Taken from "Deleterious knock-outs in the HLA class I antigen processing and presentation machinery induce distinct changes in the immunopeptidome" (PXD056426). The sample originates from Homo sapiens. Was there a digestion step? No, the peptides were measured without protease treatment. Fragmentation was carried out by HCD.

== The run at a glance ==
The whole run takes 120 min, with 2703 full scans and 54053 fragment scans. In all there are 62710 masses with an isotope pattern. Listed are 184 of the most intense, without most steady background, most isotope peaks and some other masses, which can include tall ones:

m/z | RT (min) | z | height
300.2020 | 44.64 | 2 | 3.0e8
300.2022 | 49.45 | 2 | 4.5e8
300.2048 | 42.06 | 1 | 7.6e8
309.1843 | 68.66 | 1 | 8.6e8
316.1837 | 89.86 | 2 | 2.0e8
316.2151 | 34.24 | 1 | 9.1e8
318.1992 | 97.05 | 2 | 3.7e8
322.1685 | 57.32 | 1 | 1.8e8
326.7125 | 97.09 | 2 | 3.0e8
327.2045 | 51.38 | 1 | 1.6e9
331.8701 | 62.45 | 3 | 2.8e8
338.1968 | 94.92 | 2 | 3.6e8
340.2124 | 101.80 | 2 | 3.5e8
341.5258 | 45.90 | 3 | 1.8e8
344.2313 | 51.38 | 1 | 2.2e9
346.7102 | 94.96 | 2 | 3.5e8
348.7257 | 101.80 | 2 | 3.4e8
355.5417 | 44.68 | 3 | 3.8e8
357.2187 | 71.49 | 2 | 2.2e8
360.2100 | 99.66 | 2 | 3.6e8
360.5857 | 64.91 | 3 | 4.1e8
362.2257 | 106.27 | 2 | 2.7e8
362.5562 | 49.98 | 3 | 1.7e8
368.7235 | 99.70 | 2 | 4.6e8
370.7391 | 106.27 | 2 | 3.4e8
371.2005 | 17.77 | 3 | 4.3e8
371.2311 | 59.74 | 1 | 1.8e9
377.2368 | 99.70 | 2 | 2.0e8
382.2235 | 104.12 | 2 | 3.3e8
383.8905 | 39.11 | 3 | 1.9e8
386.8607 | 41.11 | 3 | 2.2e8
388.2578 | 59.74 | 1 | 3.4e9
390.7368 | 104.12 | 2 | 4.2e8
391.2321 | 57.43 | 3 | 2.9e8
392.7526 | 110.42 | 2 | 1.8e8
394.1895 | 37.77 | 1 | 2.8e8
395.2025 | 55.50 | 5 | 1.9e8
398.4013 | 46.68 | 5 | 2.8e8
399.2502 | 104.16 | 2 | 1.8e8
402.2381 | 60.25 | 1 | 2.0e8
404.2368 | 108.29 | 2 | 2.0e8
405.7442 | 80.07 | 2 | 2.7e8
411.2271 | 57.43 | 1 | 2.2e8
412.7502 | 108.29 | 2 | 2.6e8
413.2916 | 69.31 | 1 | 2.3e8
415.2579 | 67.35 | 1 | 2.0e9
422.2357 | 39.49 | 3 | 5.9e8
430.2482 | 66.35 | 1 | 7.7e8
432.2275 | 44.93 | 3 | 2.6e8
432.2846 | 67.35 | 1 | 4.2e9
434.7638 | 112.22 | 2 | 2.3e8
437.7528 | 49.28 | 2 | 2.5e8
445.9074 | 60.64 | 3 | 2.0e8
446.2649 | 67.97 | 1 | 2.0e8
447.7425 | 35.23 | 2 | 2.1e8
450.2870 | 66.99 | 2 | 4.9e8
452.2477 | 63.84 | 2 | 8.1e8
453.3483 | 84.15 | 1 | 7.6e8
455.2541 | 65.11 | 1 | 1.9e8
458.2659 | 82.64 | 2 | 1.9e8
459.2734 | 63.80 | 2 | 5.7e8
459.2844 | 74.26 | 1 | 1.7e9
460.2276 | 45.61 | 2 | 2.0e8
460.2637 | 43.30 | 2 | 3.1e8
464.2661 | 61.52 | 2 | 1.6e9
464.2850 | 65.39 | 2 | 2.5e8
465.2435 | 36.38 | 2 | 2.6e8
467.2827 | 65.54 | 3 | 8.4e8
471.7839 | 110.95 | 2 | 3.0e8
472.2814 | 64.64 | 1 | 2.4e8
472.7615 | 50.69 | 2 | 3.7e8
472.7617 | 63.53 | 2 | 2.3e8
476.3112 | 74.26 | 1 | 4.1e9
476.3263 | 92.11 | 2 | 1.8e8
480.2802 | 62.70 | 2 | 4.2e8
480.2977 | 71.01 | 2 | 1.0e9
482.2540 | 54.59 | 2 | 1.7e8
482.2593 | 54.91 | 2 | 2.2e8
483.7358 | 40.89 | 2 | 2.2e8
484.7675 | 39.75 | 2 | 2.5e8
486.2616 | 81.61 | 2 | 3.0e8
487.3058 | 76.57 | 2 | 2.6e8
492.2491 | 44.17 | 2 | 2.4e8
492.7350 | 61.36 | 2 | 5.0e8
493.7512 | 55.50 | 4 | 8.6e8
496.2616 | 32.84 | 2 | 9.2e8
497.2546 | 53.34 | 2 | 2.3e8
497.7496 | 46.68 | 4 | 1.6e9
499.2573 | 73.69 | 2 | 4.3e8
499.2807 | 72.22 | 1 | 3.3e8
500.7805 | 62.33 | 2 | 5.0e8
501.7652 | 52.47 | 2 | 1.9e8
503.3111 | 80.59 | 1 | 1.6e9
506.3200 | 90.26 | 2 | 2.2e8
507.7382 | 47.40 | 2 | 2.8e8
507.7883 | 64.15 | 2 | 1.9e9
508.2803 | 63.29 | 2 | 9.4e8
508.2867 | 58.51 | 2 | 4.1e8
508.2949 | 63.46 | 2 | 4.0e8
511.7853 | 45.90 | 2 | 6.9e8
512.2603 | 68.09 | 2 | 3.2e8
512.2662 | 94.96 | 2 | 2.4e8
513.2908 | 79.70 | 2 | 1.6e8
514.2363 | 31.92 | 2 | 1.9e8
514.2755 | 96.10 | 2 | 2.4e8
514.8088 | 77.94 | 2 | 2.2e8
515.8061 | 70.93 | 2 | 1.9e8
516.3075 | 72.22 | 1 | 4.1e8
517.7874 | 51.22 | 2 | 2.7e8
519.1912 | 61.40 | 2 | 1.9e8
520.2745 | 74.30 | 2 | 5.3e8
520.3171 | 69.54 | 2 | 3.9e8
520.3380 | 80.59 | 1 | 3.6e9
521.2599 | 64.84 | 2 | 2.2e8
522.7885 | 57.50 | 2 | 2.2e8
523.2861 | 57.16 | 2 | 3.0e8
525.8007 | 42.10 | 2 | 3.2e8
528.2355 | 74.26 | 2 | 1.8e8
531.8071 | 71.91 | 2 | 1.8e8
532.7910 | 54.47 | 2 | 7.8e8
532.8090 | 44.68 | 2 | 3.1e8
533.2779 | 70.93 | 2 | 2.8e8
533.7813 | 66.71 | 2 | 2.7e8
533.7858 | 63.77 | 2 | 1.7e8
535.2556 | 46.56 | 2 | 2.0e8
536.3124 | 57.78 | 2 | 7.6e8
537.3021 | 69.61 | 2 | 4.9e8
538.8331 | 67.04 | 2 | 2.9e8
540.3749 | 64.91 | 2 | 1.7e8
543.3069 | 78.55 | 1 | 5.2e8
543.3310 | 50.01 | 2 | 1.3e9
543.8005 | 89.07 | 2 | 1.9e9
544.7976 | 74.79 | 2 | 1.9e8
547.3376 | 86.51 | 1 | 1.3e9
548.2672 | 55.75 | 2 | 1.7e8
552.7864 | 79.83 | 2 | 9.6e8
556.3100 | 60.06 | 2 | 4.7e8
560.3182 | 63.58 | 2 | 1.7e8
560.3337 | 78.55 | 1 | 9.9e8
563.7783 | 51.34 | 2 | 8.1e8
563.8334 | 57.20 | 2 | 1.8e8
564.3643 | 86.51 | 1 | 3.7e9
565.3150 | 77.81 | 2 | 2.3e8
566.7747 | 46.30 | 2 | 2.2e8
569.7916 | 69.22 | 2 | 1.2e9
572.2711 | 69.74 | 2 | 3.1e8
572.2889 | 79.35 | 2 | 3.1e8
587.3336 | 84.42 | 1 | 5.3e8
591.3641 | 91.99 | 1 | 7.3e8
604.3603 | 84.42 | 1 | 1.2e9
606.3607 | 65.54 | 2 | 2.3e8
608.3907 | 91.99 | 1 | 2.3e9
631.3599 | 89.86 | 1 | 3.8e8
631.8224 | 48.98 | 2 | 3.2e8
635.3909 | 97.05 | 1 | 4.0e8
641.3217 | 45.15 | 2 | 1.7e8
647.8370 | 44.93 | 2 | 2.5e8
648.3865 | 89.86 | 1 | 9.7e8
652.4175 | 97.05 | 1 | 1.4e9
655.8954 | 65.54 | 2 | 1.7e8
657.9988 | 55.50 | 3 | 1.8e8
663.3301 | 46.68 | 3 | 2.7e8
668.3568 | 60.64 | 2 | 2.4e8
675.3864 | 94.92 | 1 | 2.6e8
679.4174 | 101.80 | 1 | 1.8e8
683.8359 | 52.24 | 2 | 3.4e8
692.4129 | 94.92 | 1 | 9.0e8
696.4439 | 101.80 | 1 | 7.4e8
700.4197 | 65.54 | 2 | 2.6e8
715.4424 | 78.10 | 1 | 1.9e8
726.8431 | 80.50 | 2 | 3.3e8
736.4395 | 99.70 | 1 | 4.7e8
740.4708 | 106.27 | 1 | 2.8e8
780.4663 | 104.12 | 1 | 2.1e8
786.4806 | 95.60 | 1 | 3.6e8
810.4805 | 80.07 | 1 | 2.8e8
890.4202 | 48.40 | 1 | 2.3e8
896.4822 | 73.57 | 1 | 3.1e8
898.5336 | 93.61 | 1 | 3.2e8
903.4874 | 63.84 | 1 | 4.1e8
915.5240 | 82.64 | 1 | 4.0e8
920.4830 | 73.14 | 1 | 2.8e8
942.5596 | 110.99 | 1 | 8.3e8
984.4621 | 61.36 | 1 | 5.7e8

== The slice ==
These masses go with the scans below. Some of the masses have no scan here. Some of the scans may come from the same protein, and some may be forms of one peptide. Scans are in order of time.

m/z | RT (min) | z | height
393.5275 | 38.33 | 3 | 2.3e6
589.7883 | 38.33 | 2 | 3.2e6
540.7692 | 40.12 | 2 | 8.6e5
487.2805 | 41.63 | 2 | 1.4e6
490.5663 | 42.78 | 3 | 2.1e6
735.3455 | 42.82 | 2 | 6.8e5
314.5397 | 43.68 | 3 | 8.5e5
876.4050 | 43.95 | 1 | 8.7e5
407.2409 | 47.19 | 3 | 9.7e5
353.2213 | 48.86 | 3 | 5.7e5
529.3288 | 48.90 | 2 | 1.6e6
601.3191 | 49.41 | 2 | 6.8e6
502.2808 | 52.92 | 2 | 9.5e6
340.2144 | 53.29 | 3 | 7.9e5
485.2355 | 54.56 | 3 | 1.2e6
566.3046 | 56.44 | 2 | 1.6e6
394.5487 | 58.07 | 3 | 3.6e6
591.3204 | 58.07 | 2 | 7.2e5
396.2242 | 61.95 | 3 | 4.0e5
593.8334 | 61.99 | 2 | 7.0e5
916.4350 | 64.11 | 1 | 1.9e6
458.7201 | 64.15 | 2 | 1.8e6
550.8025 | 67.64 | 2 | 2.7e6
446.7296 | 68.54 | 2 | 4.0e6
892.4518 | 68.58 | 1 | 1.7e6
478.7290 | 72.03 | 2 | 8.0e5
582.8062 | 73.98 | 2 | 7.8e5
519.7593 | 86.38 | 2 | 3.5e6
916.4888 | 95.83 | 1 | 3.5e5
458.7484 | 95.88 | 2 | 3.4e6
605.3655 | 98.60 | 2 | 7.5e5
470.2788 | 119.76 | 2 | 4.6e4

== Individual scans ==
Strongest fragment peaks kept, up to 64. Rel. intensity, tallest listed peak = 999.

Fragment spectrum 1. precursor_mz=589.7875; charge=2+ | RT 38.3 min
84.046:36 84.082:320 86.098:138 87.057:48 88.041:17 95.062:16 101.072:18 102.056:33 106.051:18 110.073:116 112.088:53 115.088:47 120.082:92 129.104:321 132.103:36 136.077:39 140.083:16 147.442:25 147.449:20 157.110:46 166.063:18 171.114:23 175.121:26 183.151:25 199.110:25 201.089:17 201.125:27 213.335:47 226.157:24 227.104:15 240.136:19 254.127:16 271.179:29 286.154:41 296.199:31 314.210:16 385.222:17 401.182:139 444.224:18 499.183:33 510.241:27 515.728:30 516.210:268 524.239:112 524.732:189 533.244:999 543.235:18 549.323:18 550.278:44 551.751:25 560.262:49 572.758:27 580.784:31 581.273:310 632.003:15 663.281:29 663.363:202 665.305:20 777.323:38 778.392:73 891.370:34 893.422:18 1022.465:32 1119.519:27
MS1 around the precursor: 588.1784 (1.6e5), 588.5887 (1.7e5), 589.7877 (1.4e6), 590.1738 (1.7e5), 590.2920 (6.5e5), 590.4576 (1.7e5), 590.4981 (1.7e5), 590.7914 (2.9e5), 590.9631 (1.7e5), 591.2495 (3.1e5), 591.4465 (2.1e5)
Fragment annotation: 132.10: y1 | 663.36: y5 | 778.39: y6 | 893.42: y7 | 1022.47: y8 | 286.15: b2 | 401.18: b3 | 516.21: b4 | 663.28: b5 | 777.32: b6 | 891.37: b7 | 524.24: b8++ | 271.18: y2-NH3 | 385.22: y3-NH3 | 499.18: b4-NH3 | 515.73: b8-NH3++ | 580.78: precursor-H2O++ | 581.27: precursor-NH3++ | 84.05: immonium E-H2O | 86.10: immonium L/I | 87.06: immonium N | 88.04: immonium D | 102.06: immonium E | 112.09: immonium R-NH3 | 120.08: immonium F
Assignment: REDDFNNRL
Probability: 99%

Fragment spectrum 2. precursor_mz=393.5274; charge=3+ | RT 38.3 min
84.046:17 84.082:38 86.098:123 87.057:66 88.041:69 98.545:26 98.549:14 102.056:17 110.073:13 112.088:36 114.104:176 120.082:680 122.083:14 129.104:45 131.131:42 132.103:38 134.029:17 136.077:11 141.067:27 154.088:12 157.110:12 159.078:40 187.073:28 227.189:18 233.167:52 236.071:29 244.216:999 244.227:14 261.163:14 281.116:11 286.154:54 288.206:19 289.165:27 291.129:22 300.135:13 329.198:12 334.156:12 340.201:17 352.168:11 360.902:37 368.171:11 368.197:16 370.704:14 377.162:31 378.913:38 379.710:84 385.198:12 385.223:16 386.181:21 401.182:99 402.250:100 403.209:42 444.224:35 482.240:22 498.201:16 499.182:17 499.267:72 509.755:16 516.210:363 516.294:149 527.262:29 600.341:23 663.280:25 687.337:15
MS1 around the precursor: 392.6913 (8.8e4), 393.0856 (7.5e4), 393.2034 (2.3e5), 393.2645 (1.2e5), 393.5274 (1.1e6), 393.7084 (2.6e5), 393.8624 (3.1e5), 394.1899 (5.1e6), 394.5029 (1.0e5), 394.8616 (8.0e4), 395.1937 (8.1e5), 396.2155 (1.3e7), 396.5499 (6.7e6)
Same neutral mass as scan 1, in a different charge state and at about the same time. Shared peaks include that scan's b2, b3, b4, b5 and y1.
Fragment annotation: 132.10: y1 | 288.21: y2 | 402.25: y3 | 516.29: y4 | 286.15: b2 | 401.18: b3 | 516.21: b4 | 663.28: b5 | 385.22: y3-NH3 | 499.27: y4-NH3 | 498.20: b4-H2O | 499.18: b4-NH3 | 385.20: int NNR | 84.05: immonium E-H2O | 86.10: immonium L/I | 87.06: immonium N | 88.04: immonium D | 102.06: immonium E | 112.09: immonium R-NH3 | 120.08: immonium F
Assignment: REDDFNNRL
Probability: 99%

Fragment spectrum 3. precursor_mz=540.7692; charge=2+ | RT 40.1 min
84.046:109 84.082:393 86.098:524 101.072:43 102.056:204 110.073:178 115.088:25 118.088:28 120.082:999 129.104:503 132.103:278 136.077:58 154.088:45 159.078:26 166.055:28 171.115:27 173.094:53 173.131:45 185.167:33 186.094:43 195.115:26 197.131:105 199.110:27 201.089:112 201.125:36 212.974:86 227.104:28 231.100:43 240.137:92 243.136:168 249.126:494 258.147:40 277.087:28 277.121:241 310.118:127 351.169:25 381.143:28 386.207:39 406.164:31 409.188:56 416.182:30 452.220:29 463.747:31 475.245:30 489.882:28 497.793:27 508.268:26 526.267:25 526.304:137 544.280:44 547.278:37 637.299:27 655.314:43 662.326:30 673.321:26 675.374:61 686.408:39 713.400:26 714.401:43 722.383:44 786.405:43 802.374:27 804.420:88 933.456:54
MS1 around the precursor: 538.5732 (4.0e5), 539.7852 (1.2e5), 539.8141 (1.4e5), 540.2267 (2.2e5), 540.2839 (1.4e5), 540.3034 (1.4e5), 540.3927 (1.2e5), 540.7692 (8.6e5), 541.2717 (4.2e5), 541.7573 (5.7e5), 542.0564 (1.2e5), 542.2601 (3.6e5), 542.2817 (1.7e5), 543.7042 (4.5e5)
Fragment annotation: 132.10: y1 | 547.28: y5 | 675.37: y6 | 804.42: y7 | 933.46: y8 | 277.12: b2 | 406.16: b3 | 662.33: b5 | 243.14: y2-H2O | 786.41: y7-H2O | 351.17: b6-H2O++ | 802.37: b7-H2O | 249.13: a2 | 159.08: int GT | 231.10: int TE | 240.14: int EK-H2O | 258.15: int EK | 386.21: int EKQ | 416.18: int QGTE | 84.05: immonium E-H2O | 84.08: immonium K-NH3 | 86.10: immonium L/I | 101.07: immonium Q | 102.06: immonium E | 120.08: immonium F
Assignment: FEEKQGTEI
Probability: 99%

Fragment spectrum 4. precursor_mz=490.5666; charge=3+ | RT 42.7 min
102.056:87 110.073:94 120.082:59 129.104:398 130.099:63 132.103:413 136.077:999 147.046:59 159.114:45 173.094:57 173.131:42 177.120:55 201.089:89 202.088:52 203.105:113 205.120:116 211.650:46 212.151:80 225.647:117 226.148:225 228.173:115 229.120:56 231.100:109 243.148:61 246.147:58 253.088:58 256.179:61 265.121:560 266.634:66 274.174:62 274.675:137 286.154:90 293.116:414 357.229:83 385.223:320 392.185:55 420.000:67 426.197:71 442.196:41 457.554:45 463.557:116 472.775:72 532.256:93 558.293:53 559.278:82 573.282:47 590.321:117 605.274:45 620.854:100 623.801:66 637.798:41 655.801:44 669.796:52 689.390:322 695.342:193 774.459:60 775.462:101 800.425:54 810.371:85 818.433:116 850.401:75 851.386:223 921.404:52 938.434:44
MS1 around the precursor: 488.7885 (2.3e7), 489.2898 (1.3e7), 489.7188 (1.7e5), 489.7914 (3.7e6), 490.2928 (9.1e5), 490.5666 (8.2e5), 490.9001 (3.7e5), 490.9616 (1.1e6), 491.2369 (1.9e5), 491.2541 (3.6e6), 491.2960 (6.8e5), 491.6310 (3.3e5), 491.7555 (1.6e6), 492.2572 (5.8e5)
Fragment annotation: 132.10: y1 | 695.34: y5 | 810.37: y6 | 286.15: b2 | 385.22: b3 | 532.26: b4 | 266.63: b4++ | 605.27: b9++ | 669.80: b10++ | 357.23: a3 | 102.06: immonium E | 136.08: immonium Y
Assignment: REVM(ox)QDYRDEL
Probability: 99%

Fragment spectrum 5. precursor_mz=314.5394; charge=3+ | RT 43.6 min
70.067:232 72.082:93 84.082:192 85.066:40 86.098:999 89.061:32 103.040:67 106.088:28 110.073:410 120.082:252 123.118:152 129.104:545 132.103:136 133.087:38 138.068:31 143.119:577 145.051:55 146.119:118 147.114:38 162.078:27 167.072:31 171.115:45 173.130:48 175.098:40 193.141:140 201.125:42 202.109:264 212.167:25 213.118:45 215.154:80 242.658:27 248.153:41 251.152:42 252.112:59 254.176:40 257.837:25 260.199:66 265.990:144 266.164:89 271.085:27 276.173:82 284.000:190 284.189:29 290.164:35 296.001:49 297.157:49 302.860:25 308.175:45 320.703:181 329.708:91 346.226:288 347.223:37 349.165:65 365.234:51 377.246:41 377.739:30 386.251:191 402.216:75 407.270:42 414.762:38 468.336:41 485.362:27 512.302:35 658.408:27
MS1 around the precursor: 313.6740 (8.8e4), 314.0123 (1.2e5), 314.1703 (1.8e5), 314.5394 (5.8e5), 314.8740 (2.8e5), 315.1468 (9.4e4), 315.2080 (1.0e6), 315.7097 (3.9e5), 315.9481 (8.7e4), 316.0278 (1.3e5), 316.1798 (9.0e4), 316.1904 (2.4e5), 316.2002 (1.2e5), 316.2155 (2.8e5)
Fragment annotation: 132.10: y1 | 266.16: b2 | 365.23: b3 | 512.30: b4 | 320.70: b5++ | 377.25: b6++ | 171.12: y2-H2O | 248.15: b2-H2O | 347.22: b3-H2O | 72.08: immonium V | 84.08: immonium K-NH3 | 86.10: immonium L/I | 110.07: immonium H | 120.08: immonium F
Assignment: KHVFKLGL
Probability: 85%
Close rivals: anything else (confidence 15%)

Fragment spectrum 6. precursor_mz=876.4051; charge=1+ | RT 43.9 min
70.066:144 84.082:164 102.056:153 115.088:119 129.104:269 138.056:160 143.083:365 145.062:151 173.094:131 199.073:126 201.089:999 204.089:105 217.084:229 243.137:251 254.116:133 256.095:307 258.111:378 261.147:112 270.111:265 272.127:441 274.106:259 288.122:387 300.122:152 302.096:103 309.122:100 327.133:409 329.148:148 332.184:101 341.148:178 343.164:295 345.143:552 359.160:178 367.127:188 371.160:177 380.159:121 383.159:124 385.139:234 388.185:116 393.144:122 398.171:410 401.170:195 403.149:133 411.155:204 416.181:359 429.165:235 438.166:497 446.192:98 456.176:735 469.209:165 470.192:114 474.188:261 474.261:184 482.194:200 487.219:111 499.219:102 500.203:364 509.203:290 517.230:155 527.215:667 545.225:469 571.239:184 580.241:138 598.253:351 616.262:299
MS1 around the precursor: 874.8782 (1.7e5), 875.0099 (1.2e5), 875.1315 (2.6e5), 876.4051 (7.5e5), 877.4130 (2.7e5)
Fragment annotation: 261.15: y2 | 332.18: y3 | 201.09: b2 | 258.11: b3 | 345.14: b4 | 474.19: b5 | 545.23: b6 | 616.26: b7 | 243.14: y2-H2O | 327.13: b4-H2O | 456.18: b5-H2O | 527.22: b6-H2O | 598.25: b7-H2O | 173.09: a2 | 446.19: a5 | 517.23: a6 | 254.12: int EAA-H2O | 256.10: int EGS-H2O | 270.11: int SEA-H2O | 272.13: int EAA | 274.11: int EGS | 288.12: int SEA | 359.16: int SEAA | 401.17: int EAAE | 403.15: int EGSE | 102.06: immonium E
Assignment: AEGSEAAEL
Probability: 85%
Close rivals: AESQEAEL (confidence 10%)
More than one sequence is compatible with the scan.

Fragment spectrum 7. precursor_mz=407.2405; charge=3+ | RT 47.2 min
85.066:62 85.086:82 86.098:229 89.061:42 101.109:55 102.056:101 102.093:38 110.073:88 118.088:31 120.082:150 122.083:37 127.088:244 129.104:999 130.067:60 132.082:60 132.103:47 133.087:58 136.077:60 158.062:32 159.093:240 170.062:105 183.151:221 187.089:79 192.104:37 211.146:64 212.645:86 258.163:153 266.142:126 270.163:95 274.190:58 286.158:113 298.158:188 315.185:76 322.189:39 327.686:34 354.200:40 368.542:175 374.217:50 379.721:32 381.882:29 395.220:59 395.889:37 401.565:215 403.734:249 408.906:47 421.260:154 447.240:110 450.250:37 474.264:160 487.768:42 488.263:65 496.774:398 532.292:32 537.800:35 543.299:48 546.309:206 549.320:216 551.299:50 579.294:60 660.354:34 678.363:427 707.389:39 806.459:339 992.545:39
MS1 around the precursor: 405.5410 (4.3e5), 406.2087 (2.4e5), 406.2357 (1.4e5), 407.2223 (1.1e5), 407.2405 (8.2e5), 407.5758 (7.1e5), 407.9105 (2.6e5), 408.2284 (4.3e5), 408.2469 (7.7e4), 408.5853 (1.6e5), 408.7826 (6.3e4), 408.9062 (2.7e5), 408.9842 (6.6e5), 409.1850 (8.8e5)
Fragment annotation: 118.09: y1 | 274.19: y2 | 421.26: y3 | 549.32: y4 | 678.36: y5 | 806.46: y6 | 403.73: y6++ | 992.55: y7 | 496.77: y7++ | 546.31: y8++ | 532.29: y4-NH3 | 660.35: y5-H2O | 395.22: y6-NH3++ | 487.77: y7-H2O++ | 488.26: y7-NH3++ | 537.80: y8-NH3++ | 211.15: b2-NH3 | 327.69: b5-NH3++ | 543.30: b8-NH3++ | 101.11: a1 | 401.57: precursor-NH3+++ | 258.16: int VW-CO | 286.16: int VW | 315.19: int WK | 102.06: immonium E | 120.08: immonium F | 159.09: immonium W
Assignment: KVWKEQFRV
Probability: 99%

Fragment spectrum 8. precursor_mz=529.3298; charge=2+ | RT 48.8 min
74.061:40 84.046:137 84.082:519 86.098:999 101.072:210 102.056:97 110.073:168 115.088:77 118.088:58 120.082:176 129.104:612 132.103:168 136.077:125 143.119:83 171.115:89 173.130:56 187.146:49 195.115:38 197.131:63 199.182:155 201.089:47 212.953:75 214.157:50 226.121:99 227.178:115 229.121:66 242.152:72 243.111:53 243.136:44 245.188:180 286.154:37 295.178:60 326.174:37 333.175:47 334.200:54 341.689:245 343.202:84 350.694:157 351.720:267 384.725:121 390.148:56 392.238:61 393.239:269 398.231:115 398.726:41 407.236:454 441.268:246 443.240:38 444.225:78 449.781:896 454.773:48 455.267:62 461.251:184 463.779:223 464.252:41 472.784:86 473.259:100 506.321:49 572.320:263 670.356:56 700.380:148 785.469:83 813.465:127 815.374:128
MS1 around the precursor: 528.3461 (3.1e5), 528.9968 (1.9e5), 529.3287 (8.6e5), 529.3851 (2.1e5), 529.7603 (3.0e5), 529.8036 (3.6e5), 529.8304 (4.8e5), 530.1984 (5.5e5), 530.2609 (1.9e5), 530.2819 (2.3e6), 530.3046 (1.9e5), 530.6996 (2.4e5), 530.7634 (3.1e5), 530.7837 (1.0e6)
Fragment annotation: 132.10: y1 | 245.19: y2 | 286.15: b2 | 444.23: b4 | 572.32: b5 | 700.38: b6 | 350.69: b6++ | 813.47: b7 | 407.24: b7++ | 463.78: b8++ | 227.18: y2-H2O | 341.69: b6-H2O++ | 398.23: b7-H2O++ | 398.73: b7-NH3++ | 454.77: b8-H2O++ | 455.27: b8-NH3++ | 785.47: a7 | 84.05: immonium E-H2O | 84.08: immonium K-NH3 | 86.10: immonium L/I | 101.07: immonium Q | 102.06: immonium E
Assignment: REASKQLLL
Probability: 99%

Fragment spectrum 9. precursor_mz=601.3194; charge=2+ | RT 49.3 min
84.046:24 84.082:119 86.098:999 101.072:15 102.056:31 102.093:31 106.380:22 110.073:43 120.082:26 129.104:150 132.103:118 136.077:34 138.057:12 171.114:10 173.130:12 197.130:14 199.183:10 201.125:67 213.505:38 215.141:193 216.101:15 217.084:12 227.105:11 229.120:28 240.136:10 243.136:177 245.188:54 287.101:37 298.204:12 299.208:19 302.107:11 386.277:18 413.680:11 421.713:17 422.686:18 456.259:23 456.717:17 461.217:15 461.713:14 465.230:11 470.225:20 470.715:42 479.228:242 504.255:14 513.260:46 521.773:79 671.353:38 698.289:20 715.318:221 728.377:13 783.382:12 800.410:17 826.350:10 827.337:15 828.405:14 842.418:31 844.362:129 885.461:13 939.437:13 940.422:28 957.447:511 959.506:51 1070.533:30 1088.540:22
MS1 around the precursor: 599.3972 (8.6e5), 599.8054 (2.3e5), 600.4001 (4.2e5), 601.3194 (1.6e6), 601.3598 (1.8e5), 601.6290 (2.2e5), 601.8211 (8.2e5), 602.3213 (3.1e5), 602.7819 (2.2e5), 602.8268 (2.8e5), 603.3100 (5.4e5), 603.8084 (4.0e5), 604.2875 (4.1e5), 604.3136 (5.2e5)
Fragment annotation: 132.10: y1 | 245.19: y2 | 959.51: y9 | 1088.54: y10 | 243.14: b2 | 456.26: b4 | 671.35: b6 | 728.38: b7 | 842.42: b8 | 421.71: b8++ | 957.45: b9 | 479.23: b9++ | 1070.53: b10 | 939.44: b9-H2O | 940.42: b9-NH3 | 470.23: b9-H2O++ | 470.72: b9-NH3++ | 215.14: a2 | 201.13: int DI-CO | 216.10: int SQ | 229.12: int DI | 287.10: int GND | 84.05: immonium E-H2O | 86.10: immonium L/I | 101.07: immonium Q | 102.06: immonium E
Assignment: IEGRSQGNDIL
Probability: 99%

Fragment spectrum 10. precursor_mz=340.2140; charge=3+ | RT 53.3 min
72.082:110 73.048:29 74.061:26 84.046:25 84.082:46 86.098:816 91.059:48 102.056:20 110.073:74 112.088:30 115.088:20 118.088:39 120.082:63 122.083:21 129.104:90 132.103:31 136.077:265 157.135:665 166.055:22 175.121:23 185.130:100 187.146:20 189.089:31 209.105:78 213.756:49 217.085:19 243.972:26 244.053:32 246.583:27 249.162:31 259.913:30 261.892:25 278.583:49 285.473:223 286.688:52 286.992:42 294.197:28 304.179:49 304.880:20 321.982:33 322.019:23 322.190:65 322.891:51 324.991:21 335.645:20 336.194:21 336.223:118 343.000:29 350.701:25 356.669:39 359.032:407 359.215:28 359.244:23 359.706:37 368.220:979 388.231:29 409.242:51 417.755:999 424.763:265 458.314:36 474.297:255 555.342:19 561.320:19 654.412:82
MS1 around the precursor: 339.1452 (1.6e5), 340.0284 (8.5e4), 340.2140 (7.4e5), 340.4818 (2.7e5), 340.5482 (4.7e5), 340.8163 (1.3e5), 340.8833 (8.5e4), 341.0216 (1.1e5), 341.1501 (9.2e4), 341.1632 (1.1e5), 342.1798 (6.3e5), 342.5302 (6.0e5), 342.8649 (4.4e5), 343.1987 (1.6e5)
Fragment annotation: 118.09: y1 | 458.31: y4 | 336.22: y6++ | 417.76: y7++ | 474.30: y8++ | 185.13: b2 | 561.32: b5 | 654.41: y6-NH3 | 409.24: y7-NH3++ | 157.14: a2 | 72.08: immonium V | 86.10: immonium L/I | 112.09: immonium R-NH3 | 136.08: immonium Y
Assignment: ALYGRALRV
Probability: 99%

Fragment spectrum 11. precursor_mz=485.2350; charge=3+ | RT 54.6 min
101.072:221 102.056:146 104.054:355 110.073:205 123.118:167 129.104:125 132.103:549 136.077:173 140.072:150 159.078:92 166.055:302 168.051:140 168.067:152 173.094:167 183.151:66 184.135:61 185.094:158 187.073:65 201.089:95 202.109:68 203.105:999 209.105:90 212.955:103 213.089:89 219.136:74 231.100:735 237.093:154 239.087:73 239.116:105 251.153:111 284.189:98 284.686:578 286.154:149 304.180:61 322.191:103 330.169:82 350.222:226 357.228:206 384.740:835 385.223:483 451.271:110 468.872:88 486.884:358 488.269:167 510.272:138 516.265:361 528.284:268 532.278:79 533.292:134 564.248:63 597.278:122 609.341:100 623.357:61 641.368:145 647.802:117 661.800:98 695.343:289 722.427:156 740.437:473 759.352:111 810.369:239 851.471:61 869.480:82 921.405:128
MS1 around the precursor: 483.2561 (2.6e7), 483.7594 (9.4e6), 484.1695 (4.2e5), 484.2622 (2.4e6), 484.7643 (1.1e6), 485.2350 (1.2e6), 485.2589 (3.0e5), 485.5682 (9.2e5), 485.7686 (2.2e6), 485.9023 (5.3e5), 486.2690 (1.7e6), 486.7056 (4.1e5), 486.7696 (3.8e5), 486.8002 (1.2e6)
Against scan 4, this peptide measures about 15.99 Da lighter. The peaks in common include scan 4's b2, b3, y1, y5 and y6. Moved by the same mass, divided by the ion's charge: that scan's b4 to 516.27, b9++ to 597.28, b10++ to 661.80.
Fragment annotation: 132.10: y1 | 532.28: y4 | 695.34: y5 | 810.37: y6 | 286.15: b2 | 385.22: b3 | 516.27: b4 | 759.35: b6 | 597.28: b9++ | 661.80: b10++ | 921.41: y7-NH3 | 357.23: a3 | 488.27: a4 | 564.25: int YRDE | 101.07: immonium Q | 102.06: immonium E | 104.05: immonium M | 136.08: immonium Y
Assignment: REVMQDYRDEL
Probability: 99%

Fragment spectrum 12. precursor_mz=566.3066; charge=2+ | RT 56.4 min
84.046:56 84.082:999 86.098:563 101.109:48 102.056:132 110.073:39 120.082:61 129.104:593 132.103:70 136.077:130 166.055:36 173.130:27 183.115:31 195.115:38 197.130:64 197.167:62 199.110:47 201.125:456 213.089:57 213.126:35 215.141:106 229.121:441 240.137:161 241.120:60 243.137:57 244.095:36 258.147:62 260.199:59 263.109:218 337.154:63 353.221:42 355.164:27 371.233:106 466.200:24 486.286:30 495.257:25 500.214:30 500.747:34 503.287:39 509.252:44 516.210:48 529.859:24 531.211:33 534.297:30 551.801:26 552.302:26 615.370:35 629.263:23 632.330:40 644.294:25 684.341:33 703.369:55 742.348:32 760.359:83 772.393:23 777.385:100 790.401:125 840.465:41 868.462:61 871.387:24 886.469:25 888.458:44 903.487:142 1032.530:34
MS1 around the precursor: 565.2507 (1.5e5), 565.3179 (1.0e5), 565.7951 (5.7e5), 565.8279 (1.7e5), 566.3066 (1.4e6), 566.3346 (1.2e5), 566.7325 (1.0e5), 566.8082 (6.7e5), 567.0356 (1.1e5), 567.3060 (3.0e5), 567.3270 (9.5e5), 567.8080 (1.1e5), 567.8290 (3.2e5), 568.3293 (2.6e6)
Fragment annotation: 132.10: y1 | 260.20: y2 | 503.29: y4 | 632.33: y5 | 703.37: y6 | 790.40: y7 | 903.49: y8 | 1032.53: y9 | 229.12: b2 | 371.23: y3-H2O | 772.39: y7-H2O | 201.13: a2 | 84.05: immonium E-H2O | 84.08: immonium K-NH3 | 86.10: immonium L/I | 101.11: immonium K | 102.06: immonium E
Assignment: VELSAENEKL
Probability: 99%

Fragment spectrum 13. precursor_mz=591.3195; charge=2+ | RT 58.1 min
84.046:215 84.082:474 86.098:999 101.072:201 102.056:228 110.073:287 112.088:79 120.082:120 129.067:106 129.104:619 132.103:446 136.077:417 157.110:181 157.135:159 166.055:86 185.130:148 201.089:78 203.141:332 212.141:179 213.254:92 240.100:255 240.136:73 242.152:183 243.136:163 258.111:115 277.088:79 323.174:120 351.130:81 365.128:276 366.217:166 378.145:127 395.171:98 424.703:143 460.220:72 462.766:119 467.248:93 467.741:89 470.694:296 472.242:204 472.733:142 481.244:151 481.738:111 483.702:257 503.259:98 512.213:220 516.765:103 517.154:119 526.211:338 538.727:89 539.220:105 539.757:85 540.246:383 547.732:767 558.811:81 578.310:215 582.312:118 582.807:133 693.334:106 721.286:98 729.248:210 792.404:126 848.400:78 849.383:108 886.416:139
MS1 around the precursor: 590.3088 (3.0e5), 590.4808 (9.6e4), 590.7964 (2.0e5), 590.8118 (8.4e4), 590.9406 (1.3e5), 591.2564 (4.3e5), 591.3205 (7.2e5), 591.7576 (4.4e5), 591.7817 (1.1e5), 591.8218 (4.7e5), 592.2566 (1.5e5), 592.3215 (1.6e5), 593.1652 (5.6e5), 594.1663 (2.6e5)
Fragment annotation: 132.10: y1 | 203.14: y2 | 462.77: y8++ | 258.11: b2 | 395.17: b3 | 185.13: y2-H2O | 240.10: b2-H2O | 378.15: b3-NH3 | 721.29: b6-NH3 | 848.40: b7-H2O | 849.38: b7-NH3 | 424.70: b7-H2O++ | 481.24: b8-H2O++ | 481.74: b8-NH3++ | 516.77: b9-H2O++ | 101.07: a1 | 582.31: precursor-H2O++ | 582.81: precursor-NH3++ | 472.24: int IDDK | 84.05: immonium E-H2O | 84.08: immonium K-NH3 | 86.10: immonium L/I | 102.06: immonium E | 110.07: immonium H
Assignment: QEHIDDKIAL
Probability: 90%

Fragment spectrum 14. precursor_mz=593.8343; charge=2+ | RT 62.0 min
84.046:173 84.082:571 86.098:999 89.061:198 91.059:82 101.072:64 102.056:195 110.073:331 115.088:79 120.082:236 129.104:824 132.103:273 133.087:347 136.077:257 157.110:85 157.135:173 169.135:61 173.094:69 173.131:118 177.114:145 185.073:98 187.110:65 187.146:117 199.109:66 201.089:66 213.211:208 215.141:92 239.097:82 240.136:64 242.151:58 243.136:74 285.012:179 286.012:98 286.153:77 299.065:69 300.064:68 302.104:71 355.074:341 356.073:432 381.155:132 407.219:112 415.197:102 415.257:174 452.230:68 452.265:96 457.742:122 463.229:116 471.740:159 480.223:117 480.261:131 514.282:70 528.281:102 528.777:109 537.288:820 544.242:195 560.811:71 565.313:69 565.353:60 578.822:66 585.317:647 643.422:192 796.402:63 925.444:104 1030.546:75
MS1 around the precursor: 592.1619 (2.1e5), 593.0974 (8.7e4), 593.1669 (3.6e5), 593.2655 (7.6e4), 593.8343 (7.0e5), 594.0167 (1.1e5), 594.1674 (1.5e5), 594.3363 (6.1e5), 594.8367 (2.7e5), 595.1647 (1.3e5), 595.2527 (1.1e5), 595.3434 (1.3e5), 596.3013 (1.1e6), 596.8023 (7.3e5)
Fragment annotation: 132.10: y1 | 643.42: y5 | 1030.55: y8 | 286.15: b2 | 415.20: b3 | 544.24: b4 | 407.22: b6++ | 471.74: b7++ | 528.28: b8++ | 796.40: b6-NH3 | 925.44: b7-NH3 | 463.23: b7-NH3++ | 585.32: precursor-NH3++ | 84.05: immonium E-H2O | 86.10: immonium L/I | 102.06: immonium E | 528.78: b8++ iso1
Assignment: REEELREIL
Probability: 99%

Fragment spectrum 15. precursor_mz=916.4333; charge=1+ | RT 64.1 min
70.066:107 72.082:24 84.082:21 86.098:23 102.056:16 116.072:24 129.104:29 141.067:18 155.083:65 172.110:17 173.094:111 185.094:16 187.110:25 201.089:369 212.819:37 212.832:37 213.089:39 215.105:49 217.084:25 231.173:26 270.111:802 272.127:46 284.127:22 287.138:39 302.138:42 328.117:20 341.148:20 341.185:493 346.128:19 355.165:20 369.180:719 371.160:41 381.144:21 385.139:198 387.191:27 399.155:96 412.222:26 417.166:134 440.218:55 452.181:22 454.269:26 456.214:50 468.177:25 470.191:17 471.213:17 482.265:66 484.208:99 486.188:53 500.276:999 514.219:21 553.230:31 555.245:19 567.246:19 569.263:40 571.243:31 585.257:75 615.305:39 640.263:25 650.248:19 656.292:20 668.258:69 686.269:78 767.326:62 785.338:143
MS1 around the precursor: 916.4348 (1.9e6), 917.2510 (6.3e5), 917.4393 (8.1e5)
Fragment annotation: 231.17: y2 | 500.28: y5 | 615.31: y6 | 201.09: b2 | 302.14: b3 | 417.17: b4 | 514.22: b5 | 571.24: b6 | 686.27: b7 | 785.34: b8 | 482.27: y5-H2O | 399.16: b4-H2O | 553.23: b6-H2O | 668.26: b7-H2O | 767.33: b8-H2O | 173.09: a2 | 155.08: int PG | 185.09: int DP-CO | 187.11: int DV-CO | 213.09: int DP | 215.11: int DV | 217.08: int TD | 270.11: int DPG | 272.13: int GDV | 328.12: int ETD-H2O | 346.13: int ETD | 369.18: int PGDV | 371.16: int TDPG | 385.14: int DPGD | 70.07: immonium P | 72.08: immonium V | 86.10: immonium L/I | 102.06: immonium E
Assignment: AETDPGDVL
Probability: 99%

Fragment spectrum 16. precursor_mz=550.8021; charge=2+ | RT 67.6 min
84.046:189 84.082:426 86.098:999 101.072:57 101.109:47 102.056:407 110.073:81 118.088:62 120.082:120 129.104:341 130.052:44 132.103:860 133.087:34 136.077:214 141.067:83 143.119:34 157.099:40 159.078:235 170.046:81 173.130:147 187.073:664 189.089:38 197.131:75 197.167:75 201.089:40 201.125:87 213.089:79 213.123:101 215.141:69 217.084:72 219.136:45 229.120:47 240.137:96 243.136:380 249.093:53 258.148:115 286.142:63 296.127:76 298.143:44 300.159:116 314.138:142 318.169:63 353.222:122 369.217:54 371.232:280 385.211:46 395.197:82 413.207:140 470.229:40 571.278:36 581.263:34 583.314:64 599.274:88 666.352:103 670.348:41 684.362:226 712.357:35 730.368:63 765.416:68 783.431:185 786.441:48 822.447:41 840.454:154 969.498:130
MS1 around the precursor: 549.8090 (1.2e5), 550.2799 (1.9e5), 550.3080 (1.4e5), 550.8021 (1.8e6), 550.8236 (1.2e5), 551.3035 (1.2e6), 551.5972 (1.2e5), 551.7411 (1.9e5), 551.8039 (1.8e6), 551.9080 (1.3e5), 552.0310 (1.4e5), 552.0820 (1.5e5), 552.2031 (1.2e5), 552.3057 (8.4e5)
Fragment annotation: 132.10: y1 | 318.17: y3 | 730.37: y7 | 258.15: b2 | 371.23: b3 | 583.31: b5 | 684.36: b6 | 783.43: b7 | 840.45: b8 | 969.50: b9 | 243.14: y2-H2O | 300.16: y3-H2O | 712.36: y7-H2O | 240.14: b2-H2O | 353.22: b3-H2O | 666.35: b6-H2O | 765.42: b7-H2O | 822.45: b8-H2O | 101.11: a1 | 129.10: int VG-CO | 157.10: int VG | 159.08: int GE-CO | 173.13: int TV-CO | 187.07: int GE | 189.09: int DT-CO | 201.13: int TV | 213.09: int PD | 217.08: int DT | 286.14: int VGE | 296.13: int PDT-H2O | 314.14: int PDT | 413.21: int PDTV | 470.23: int PDTVG | 599.27: int PDTVGE | 84.05: immonium E-H2O | 84.08: immonium K-NH3 | 86.10: immonium L/I | 102.06: immonium E
Assignment: KELPDTVGEL
Probability: 99%

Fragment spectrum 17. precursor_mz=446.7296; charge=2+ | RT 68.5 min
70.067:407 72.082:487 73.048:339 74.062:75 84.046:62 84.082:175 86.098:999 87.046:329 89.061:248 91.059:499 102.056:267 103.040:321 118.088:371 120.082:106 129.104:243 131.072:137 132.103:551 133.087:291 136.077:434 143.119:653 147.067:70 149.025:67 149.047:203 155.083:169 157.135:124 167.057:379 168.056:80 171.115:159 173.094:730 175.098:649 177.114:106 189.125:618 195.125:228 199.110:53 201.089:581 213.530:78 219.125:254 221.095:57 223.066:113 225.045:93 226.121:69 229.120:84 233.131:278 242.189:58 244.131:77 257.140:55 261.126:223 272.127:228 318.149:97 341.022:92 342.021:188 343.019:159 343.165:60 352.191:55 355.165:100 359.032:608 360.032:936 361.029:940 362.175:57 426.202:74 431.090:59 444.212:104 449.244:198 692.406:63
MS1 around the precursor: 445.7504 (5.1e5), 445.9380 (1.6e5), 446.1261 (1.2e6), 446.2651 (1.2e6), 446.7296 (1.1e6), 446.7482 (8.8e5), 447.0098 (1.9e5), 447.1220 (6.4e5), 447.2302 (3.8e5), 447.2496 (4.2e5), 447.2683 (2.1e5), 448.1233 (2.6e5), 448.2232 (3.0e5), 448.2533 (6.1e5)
Fragment annotation: 132.10: y1 | 189.13: y2 | 352.19: y3 | 449.24: y4 | 201.09: b2 | 272.13: b3 | 343.17: b4 | 444.21: b5 | 171.12: y2-H2O | 426.20: b5-H2O | 173.09: a2 | 244.13: a3 | 318.15: int PYG | 362.18: int TPY | 70.07: immonium P | 74.06: immonium T | 84.05: immonium E-H2O | 86.10: immonium L/I | 102.06: immonium E | 136.08: immonium Y
Assignment: AEAATPYGI
Probability: 99%

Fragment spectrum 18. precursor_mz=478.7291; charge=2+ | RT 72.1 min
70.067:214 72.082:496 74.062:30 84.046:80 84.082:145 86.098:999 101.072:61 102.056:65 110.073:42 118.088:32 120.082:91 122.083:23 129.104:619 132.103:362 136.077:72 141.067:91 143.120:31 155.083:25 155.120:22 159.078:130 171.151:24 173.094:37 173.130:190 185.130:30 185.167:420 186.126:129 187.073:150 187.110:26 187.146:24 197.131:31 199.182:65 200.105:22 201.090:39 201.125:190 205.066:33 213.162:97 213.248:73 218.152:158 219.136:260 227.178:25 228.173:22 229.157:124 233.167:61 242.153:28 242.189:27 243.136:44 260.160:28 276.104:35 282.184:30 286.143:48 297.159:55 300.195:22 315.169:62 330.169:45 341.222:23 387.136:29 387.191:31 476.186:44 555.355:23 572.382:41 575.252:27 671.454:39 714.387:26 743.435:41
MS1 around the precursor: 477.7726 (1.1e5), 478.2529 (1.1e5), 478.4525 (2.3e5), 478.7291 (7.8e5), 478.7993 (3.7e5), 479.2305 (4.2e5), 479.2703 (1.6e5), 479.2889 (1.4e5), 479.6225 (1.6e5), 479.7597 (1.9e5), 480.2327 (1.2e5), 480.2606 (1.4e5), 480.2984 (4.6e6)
Fragment annotation: 132.10: y1 | 219.14: y2 | 201.09: b2 | 476.19: b5 | 201.13: y2-H2O | 300.20: y3-H2O | 387.14: b4-H2O | 575.25: b6-CH4SO | 173.09: a2 | 276.10: int M(ox)GA | 72.08: immonium V | 84.05: immonium E-H2O | 86.10: immonium L/I | 102.06: immonium E | 136.08: immonium Y
Assignment: AEM(ox)GAYVSL
Probability: 85%
Close rivals: anything else (confidence 15%)

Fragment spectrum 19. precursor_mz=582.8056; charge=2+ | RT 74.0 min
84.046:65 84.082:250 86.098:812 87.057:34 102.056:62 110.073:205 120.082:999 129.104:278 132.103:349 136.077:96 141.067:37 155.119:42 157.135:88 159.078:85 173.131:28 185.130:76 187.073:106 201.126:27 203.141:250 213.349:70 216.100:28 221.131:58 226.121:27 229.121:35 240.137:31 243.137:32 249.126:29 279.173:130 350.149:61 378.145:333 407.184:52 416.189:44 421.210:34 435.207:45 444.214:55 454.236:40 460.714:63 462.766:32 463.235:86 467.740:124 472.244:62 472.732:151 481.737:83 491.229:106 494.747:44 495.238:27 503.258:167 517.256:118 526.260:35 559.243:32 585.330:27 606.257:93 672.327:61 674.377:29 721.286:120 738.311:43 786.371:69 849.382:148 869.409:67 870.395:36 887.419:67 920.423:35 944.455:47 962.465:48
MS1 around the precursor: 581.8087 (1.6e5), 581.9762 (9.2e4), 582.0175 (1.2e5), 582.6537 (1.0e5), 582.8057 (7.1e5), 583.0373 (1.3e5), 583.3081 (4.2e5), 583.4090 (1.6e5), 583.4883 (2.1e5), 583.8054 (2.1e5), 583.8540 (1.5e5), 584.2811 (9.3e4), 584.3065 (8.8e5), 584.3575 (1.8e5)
Compared with scan 13, the neutral mass is about 17.03 Da lighter. Recurring here: scan 13's y1, y2 and y8++. Moved by the same mass: scan 13's b3 to 378.15.
Fragment annotation: 132.10: y1 | 203.14: y2 | 674.38: y6 | 462.77: y8++ | 378.15: b3 | 491.23: b4 | 606.26: b5 | 721.29: b6 | 849.38: b7 | 962.47: b8 | 481.74: b8++ | 517.26: b9++ | 185.13: y2-H2O | 416.19: b7-H2O++ | 944.46: b8-H2O | 472.73: b8-H2O++ | 84.05: a1 | 350.15: a3 | 463.24: a4 | 201.13: int ID-CO | 229.12: int ID | 472.24: int IDDK | 84.08: immonium K-NH3 | 86.10: immonium L/I | 102.06: immonium E | 110.07: immonium H
Assignment: (pyro)-QEHIDDKIAL
Probability: 99%

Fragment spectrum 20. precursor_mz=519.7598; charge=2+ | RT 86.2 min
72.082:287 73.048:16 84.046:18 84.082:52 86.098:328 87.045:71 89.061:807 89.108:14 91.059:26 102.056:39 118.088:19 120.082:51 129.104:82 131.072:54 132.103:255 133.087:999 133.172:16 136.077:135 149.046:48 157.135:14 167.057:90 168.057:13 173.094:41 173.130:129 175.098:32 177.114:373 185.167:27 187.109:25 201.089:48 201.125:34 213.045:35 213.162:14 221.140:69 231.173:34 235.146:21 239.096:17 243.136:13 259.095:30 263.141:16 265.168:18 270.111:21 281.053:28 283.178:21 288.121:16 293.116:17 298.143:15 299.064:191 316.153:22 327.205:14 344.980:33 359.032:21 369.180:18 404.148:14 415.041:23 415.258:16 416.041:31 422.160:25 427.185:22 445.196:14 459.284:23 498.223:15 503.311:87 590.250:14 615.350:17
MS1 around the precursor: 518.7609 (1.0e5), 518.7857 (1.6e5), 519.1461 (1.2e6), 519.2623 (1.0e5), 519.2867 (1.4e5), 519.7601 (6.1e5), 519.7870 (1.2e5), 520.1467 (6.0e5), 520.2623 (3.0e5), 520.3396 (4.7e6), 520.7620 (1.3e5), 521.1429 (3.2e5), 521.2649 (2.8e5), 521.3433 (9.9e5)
Fragment annotation: 132.10: y1 | 231.17: y2 | 201.09: b2 | 288.12: b3 | 213.16: y2-H2O | 270.11: b3-H2O | 369.18: b4-H2O | 498.22: b5-H2O | 173.09: a2 | 298.14: int ESV-H2O | 316.15: int ESV | 404.15: int EEY-H2O | 422.16: int EEY | 445.20: int ESVE | 72.08: immonium V | 84.05: immonium E-H2O | 86.10: immonium L/I | 102.06: immonium E | 136.08: immonium Y
Assignment: AESVEEYVL
Probability: 80%
Close rivals: ISDEFSEVI (confidence 5%)
More than one sequence is compatible with the scan.

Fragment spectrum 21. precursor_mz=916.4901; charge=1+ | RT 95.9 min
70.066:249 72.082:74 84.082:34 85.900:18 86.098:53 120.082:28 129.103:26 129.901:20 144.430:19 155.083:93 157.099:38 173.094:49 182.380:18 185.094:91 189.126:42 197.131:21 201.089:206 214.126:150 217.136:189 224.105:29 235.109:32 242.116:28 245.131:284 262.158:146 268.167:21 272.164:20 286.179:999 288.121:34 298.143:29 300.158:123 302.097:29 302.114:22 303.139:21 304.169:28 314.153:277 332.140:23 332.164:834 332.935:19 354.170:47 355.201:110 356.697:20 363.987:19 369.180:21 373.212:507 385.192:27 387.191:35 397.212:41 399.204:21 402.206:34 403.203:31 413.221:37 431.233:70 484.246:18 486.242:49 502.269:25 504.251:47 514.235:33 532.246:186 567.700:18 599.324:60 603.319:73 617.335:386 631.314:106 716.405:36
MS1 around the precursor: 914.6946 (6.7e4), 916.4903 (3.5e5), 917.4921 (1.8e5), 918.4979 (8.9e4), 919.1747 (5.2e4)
Fragment annotation: 189.13: y2 | 286.18: y3 | 373.21: y4 | 617.34: y6 | 716.41: y7 | 201.09: b2 | 300.16: b3 | 397.21: b4 | 631.31: b6 | 268.17: y3-H2O | 355.20: y4-H2O | 502.27: y5-H2O | 599.32: y6-H2O | 173.09: a2 | 272.16: a3 | 603.32: a6 | 155.08: int PG | 157.10: int SP-CO | 185.09: int SP | 197.13: int VP | 217.14: int PF-CO | 224.11: int SPG-H2O | 235.11: int FS | 242.12: int SPG | 245.13: int PF | 314.15: int PFS-H2O | 332.16: int PFS | 431.23: int VPFS | 486.24: int PFSPG | 70.07: immonium P | 72.08: immonium V | 86.10: immonium L/I | 120.08: immonium F
Assignment: AEVPFSPGL
Probability: 99%

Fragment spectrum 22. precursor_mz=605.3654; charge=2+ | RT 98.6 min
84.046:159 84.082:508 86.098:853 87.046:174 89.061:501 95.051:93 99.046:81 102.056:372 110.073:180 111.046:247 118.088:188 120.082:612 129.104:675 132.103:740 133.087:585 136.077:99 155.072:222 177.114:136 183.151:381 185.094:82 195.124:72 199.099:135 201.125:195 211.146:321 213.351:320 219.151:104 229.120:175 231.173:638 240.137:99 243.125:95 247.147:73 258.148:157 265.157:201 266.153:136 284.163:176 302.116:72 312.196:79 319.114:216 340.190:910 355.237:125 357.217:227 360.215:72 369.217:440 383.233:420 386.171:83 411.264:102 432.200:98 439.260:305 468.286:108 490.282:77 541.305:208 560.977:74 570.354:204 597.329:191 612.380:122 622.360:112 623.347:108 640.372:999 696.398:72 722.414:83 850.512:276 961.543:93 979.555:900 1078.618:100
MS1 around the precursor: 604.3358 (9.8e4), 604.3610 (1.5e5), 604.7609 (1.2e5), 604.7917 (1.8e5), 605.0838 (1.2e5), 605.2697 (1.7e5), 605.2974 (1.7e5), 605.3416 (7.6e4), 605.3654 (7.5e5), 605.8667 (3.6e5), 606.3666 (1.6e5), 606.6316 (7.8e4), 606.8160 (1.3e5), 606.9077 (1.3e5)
Fragment annotation: 132.10: y1 | 231.17: y2 | 360.22: y3 | 570.35: y5 | 258.15: b2 | 541.31: b5 | 640.37: b6 | 369.22: b7++ | 850.51: b8 | 979.56: b9 | 490.28: b9++ | 1078.62: b10 | 240.14: b2-H2O | 622.36: b6-H2O | 623.35: b6-NH3 | 961.54: b9-H2O | 612.38: a6 | 266.15: int PSV-H2O | 284.16: int PSV | 340.19: int PIE | 383.23: int PSVV | 439.26: int VPIE | 84.05: immonium E-H2O | 84.08: immonium K-NH3 | 86.10: immonium L/I | 102.06: immonium E
Assignment: KEPSVVPIEVL
Probability: 99%

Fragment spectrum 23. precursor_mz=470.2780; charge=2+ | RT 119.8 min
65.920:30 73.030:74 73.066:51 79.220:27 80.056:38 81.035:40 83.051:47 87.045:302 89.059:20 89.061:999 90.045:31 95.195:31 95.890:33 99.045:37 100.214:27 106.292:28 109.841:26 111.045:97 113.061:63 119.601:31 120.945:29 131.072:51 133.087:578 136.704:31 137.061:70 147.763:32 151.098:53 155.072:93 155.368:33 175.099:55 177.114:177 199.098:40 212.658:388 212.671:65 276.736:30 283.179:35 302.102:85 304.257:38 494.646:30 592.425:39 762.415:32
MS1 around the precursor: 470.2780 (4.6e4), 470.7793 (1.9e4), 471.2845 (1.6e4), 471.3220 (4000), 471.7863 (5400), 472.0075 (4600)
Fragment annotation: -
Assignment: no confident match

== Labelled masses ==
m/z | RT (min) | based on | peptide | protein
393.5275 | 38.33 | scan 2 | REDDFNNRL | CLPB
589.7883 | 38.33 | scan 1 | REDDFNNRL | CLPB
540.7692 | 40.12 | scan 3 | FEEKQGTEI | NCL
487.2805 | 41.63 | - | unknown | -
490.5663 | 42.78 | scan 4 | REVM(ox)QDYRDEL | NCAPD3
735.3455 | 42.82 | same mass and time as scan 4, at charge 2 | REVM(ox)QDYRDEL | NCAPD3
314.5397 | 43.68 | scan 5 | KHVFKLGL | -
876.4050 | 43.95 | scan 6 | AEGSEAAEL | ABCF3
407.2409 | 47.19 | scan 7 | KVWKEQFRV | FBXO21
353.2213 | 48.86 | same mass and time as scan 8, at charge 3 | REASKQLLL | USP19
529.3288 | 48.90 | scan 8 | REASKQLLL | USP19
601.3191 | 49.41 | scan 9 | IEGRSQGNDIL | NCAPD3
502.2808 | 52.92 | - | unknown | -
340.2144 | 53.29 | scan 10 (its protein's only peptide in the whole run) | ALYGRALRV | TOMM34 (rests on one peptide)
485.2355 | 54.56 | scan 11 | REVMQDYRDEL | NCAPD3
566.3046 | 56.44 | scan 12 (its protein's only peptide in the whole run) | VELSAENEKL | CEBPD (rests on one peptide)
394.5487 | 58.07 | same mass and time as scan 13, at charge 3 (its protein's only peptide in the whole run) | QEHIDDKIAL | PAAT (rests on one peptide)
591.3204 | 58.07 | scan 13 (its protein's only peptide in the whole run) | QEHIDDKIAL | PAAT (rests on one peptide)
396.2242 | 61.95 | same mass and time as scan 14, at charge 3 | REEELREIL | LRSAM1
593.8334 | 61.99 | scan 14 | REEELREIL | LRSAM1
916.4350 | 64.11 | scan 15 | AETDPGDVL | ARHGEF12
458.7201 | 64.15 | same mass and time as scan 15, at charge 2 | AETDPGDVL | ARHGEF12
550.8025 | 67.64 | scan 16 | KELPDTVGEL | LRSAM1
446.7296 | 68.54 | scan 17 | AEAATPYGI | SF3B1
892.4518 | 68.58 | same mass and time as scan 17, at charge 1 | AEAATPYGI | SF3B1
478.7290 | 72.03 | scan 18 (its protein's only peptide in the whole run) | AEM(ox)GAYVSL | EIF2S1 (rests on one peptide)
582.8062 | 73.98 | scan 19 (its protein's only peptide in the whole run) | (pyro)-QEHIDDKIAL | PAAT (rests on one peptide)
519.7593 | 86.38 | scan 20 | AESVEEYVL (uncertain) | INTS1, if the peptide is right
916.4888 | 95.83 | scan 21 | AEVPFSPGL | NUP210
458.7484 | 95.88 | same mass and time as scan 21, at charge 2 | AEVPFSPGL | NUP210
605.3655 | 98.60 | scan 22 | KEPSVVPIEVL | INTS1
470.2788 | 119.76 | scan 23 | unknown | -

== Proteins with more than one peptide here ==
- Scans 4, 9 and 11: 2 peptides of Condensin-2 complex subunit D3 (NCAPD3, P42695). These scans cover residues 1228-1238 and 1445-1455 of its 1498 residues.
- Scans 14 and 16: 2 peptides of E3 ubiquitin-protein ligase LRSAM1 (LRSAM1, Q6UWE0). These scans cover residues 140-149 and 525-533 of its 723 residues.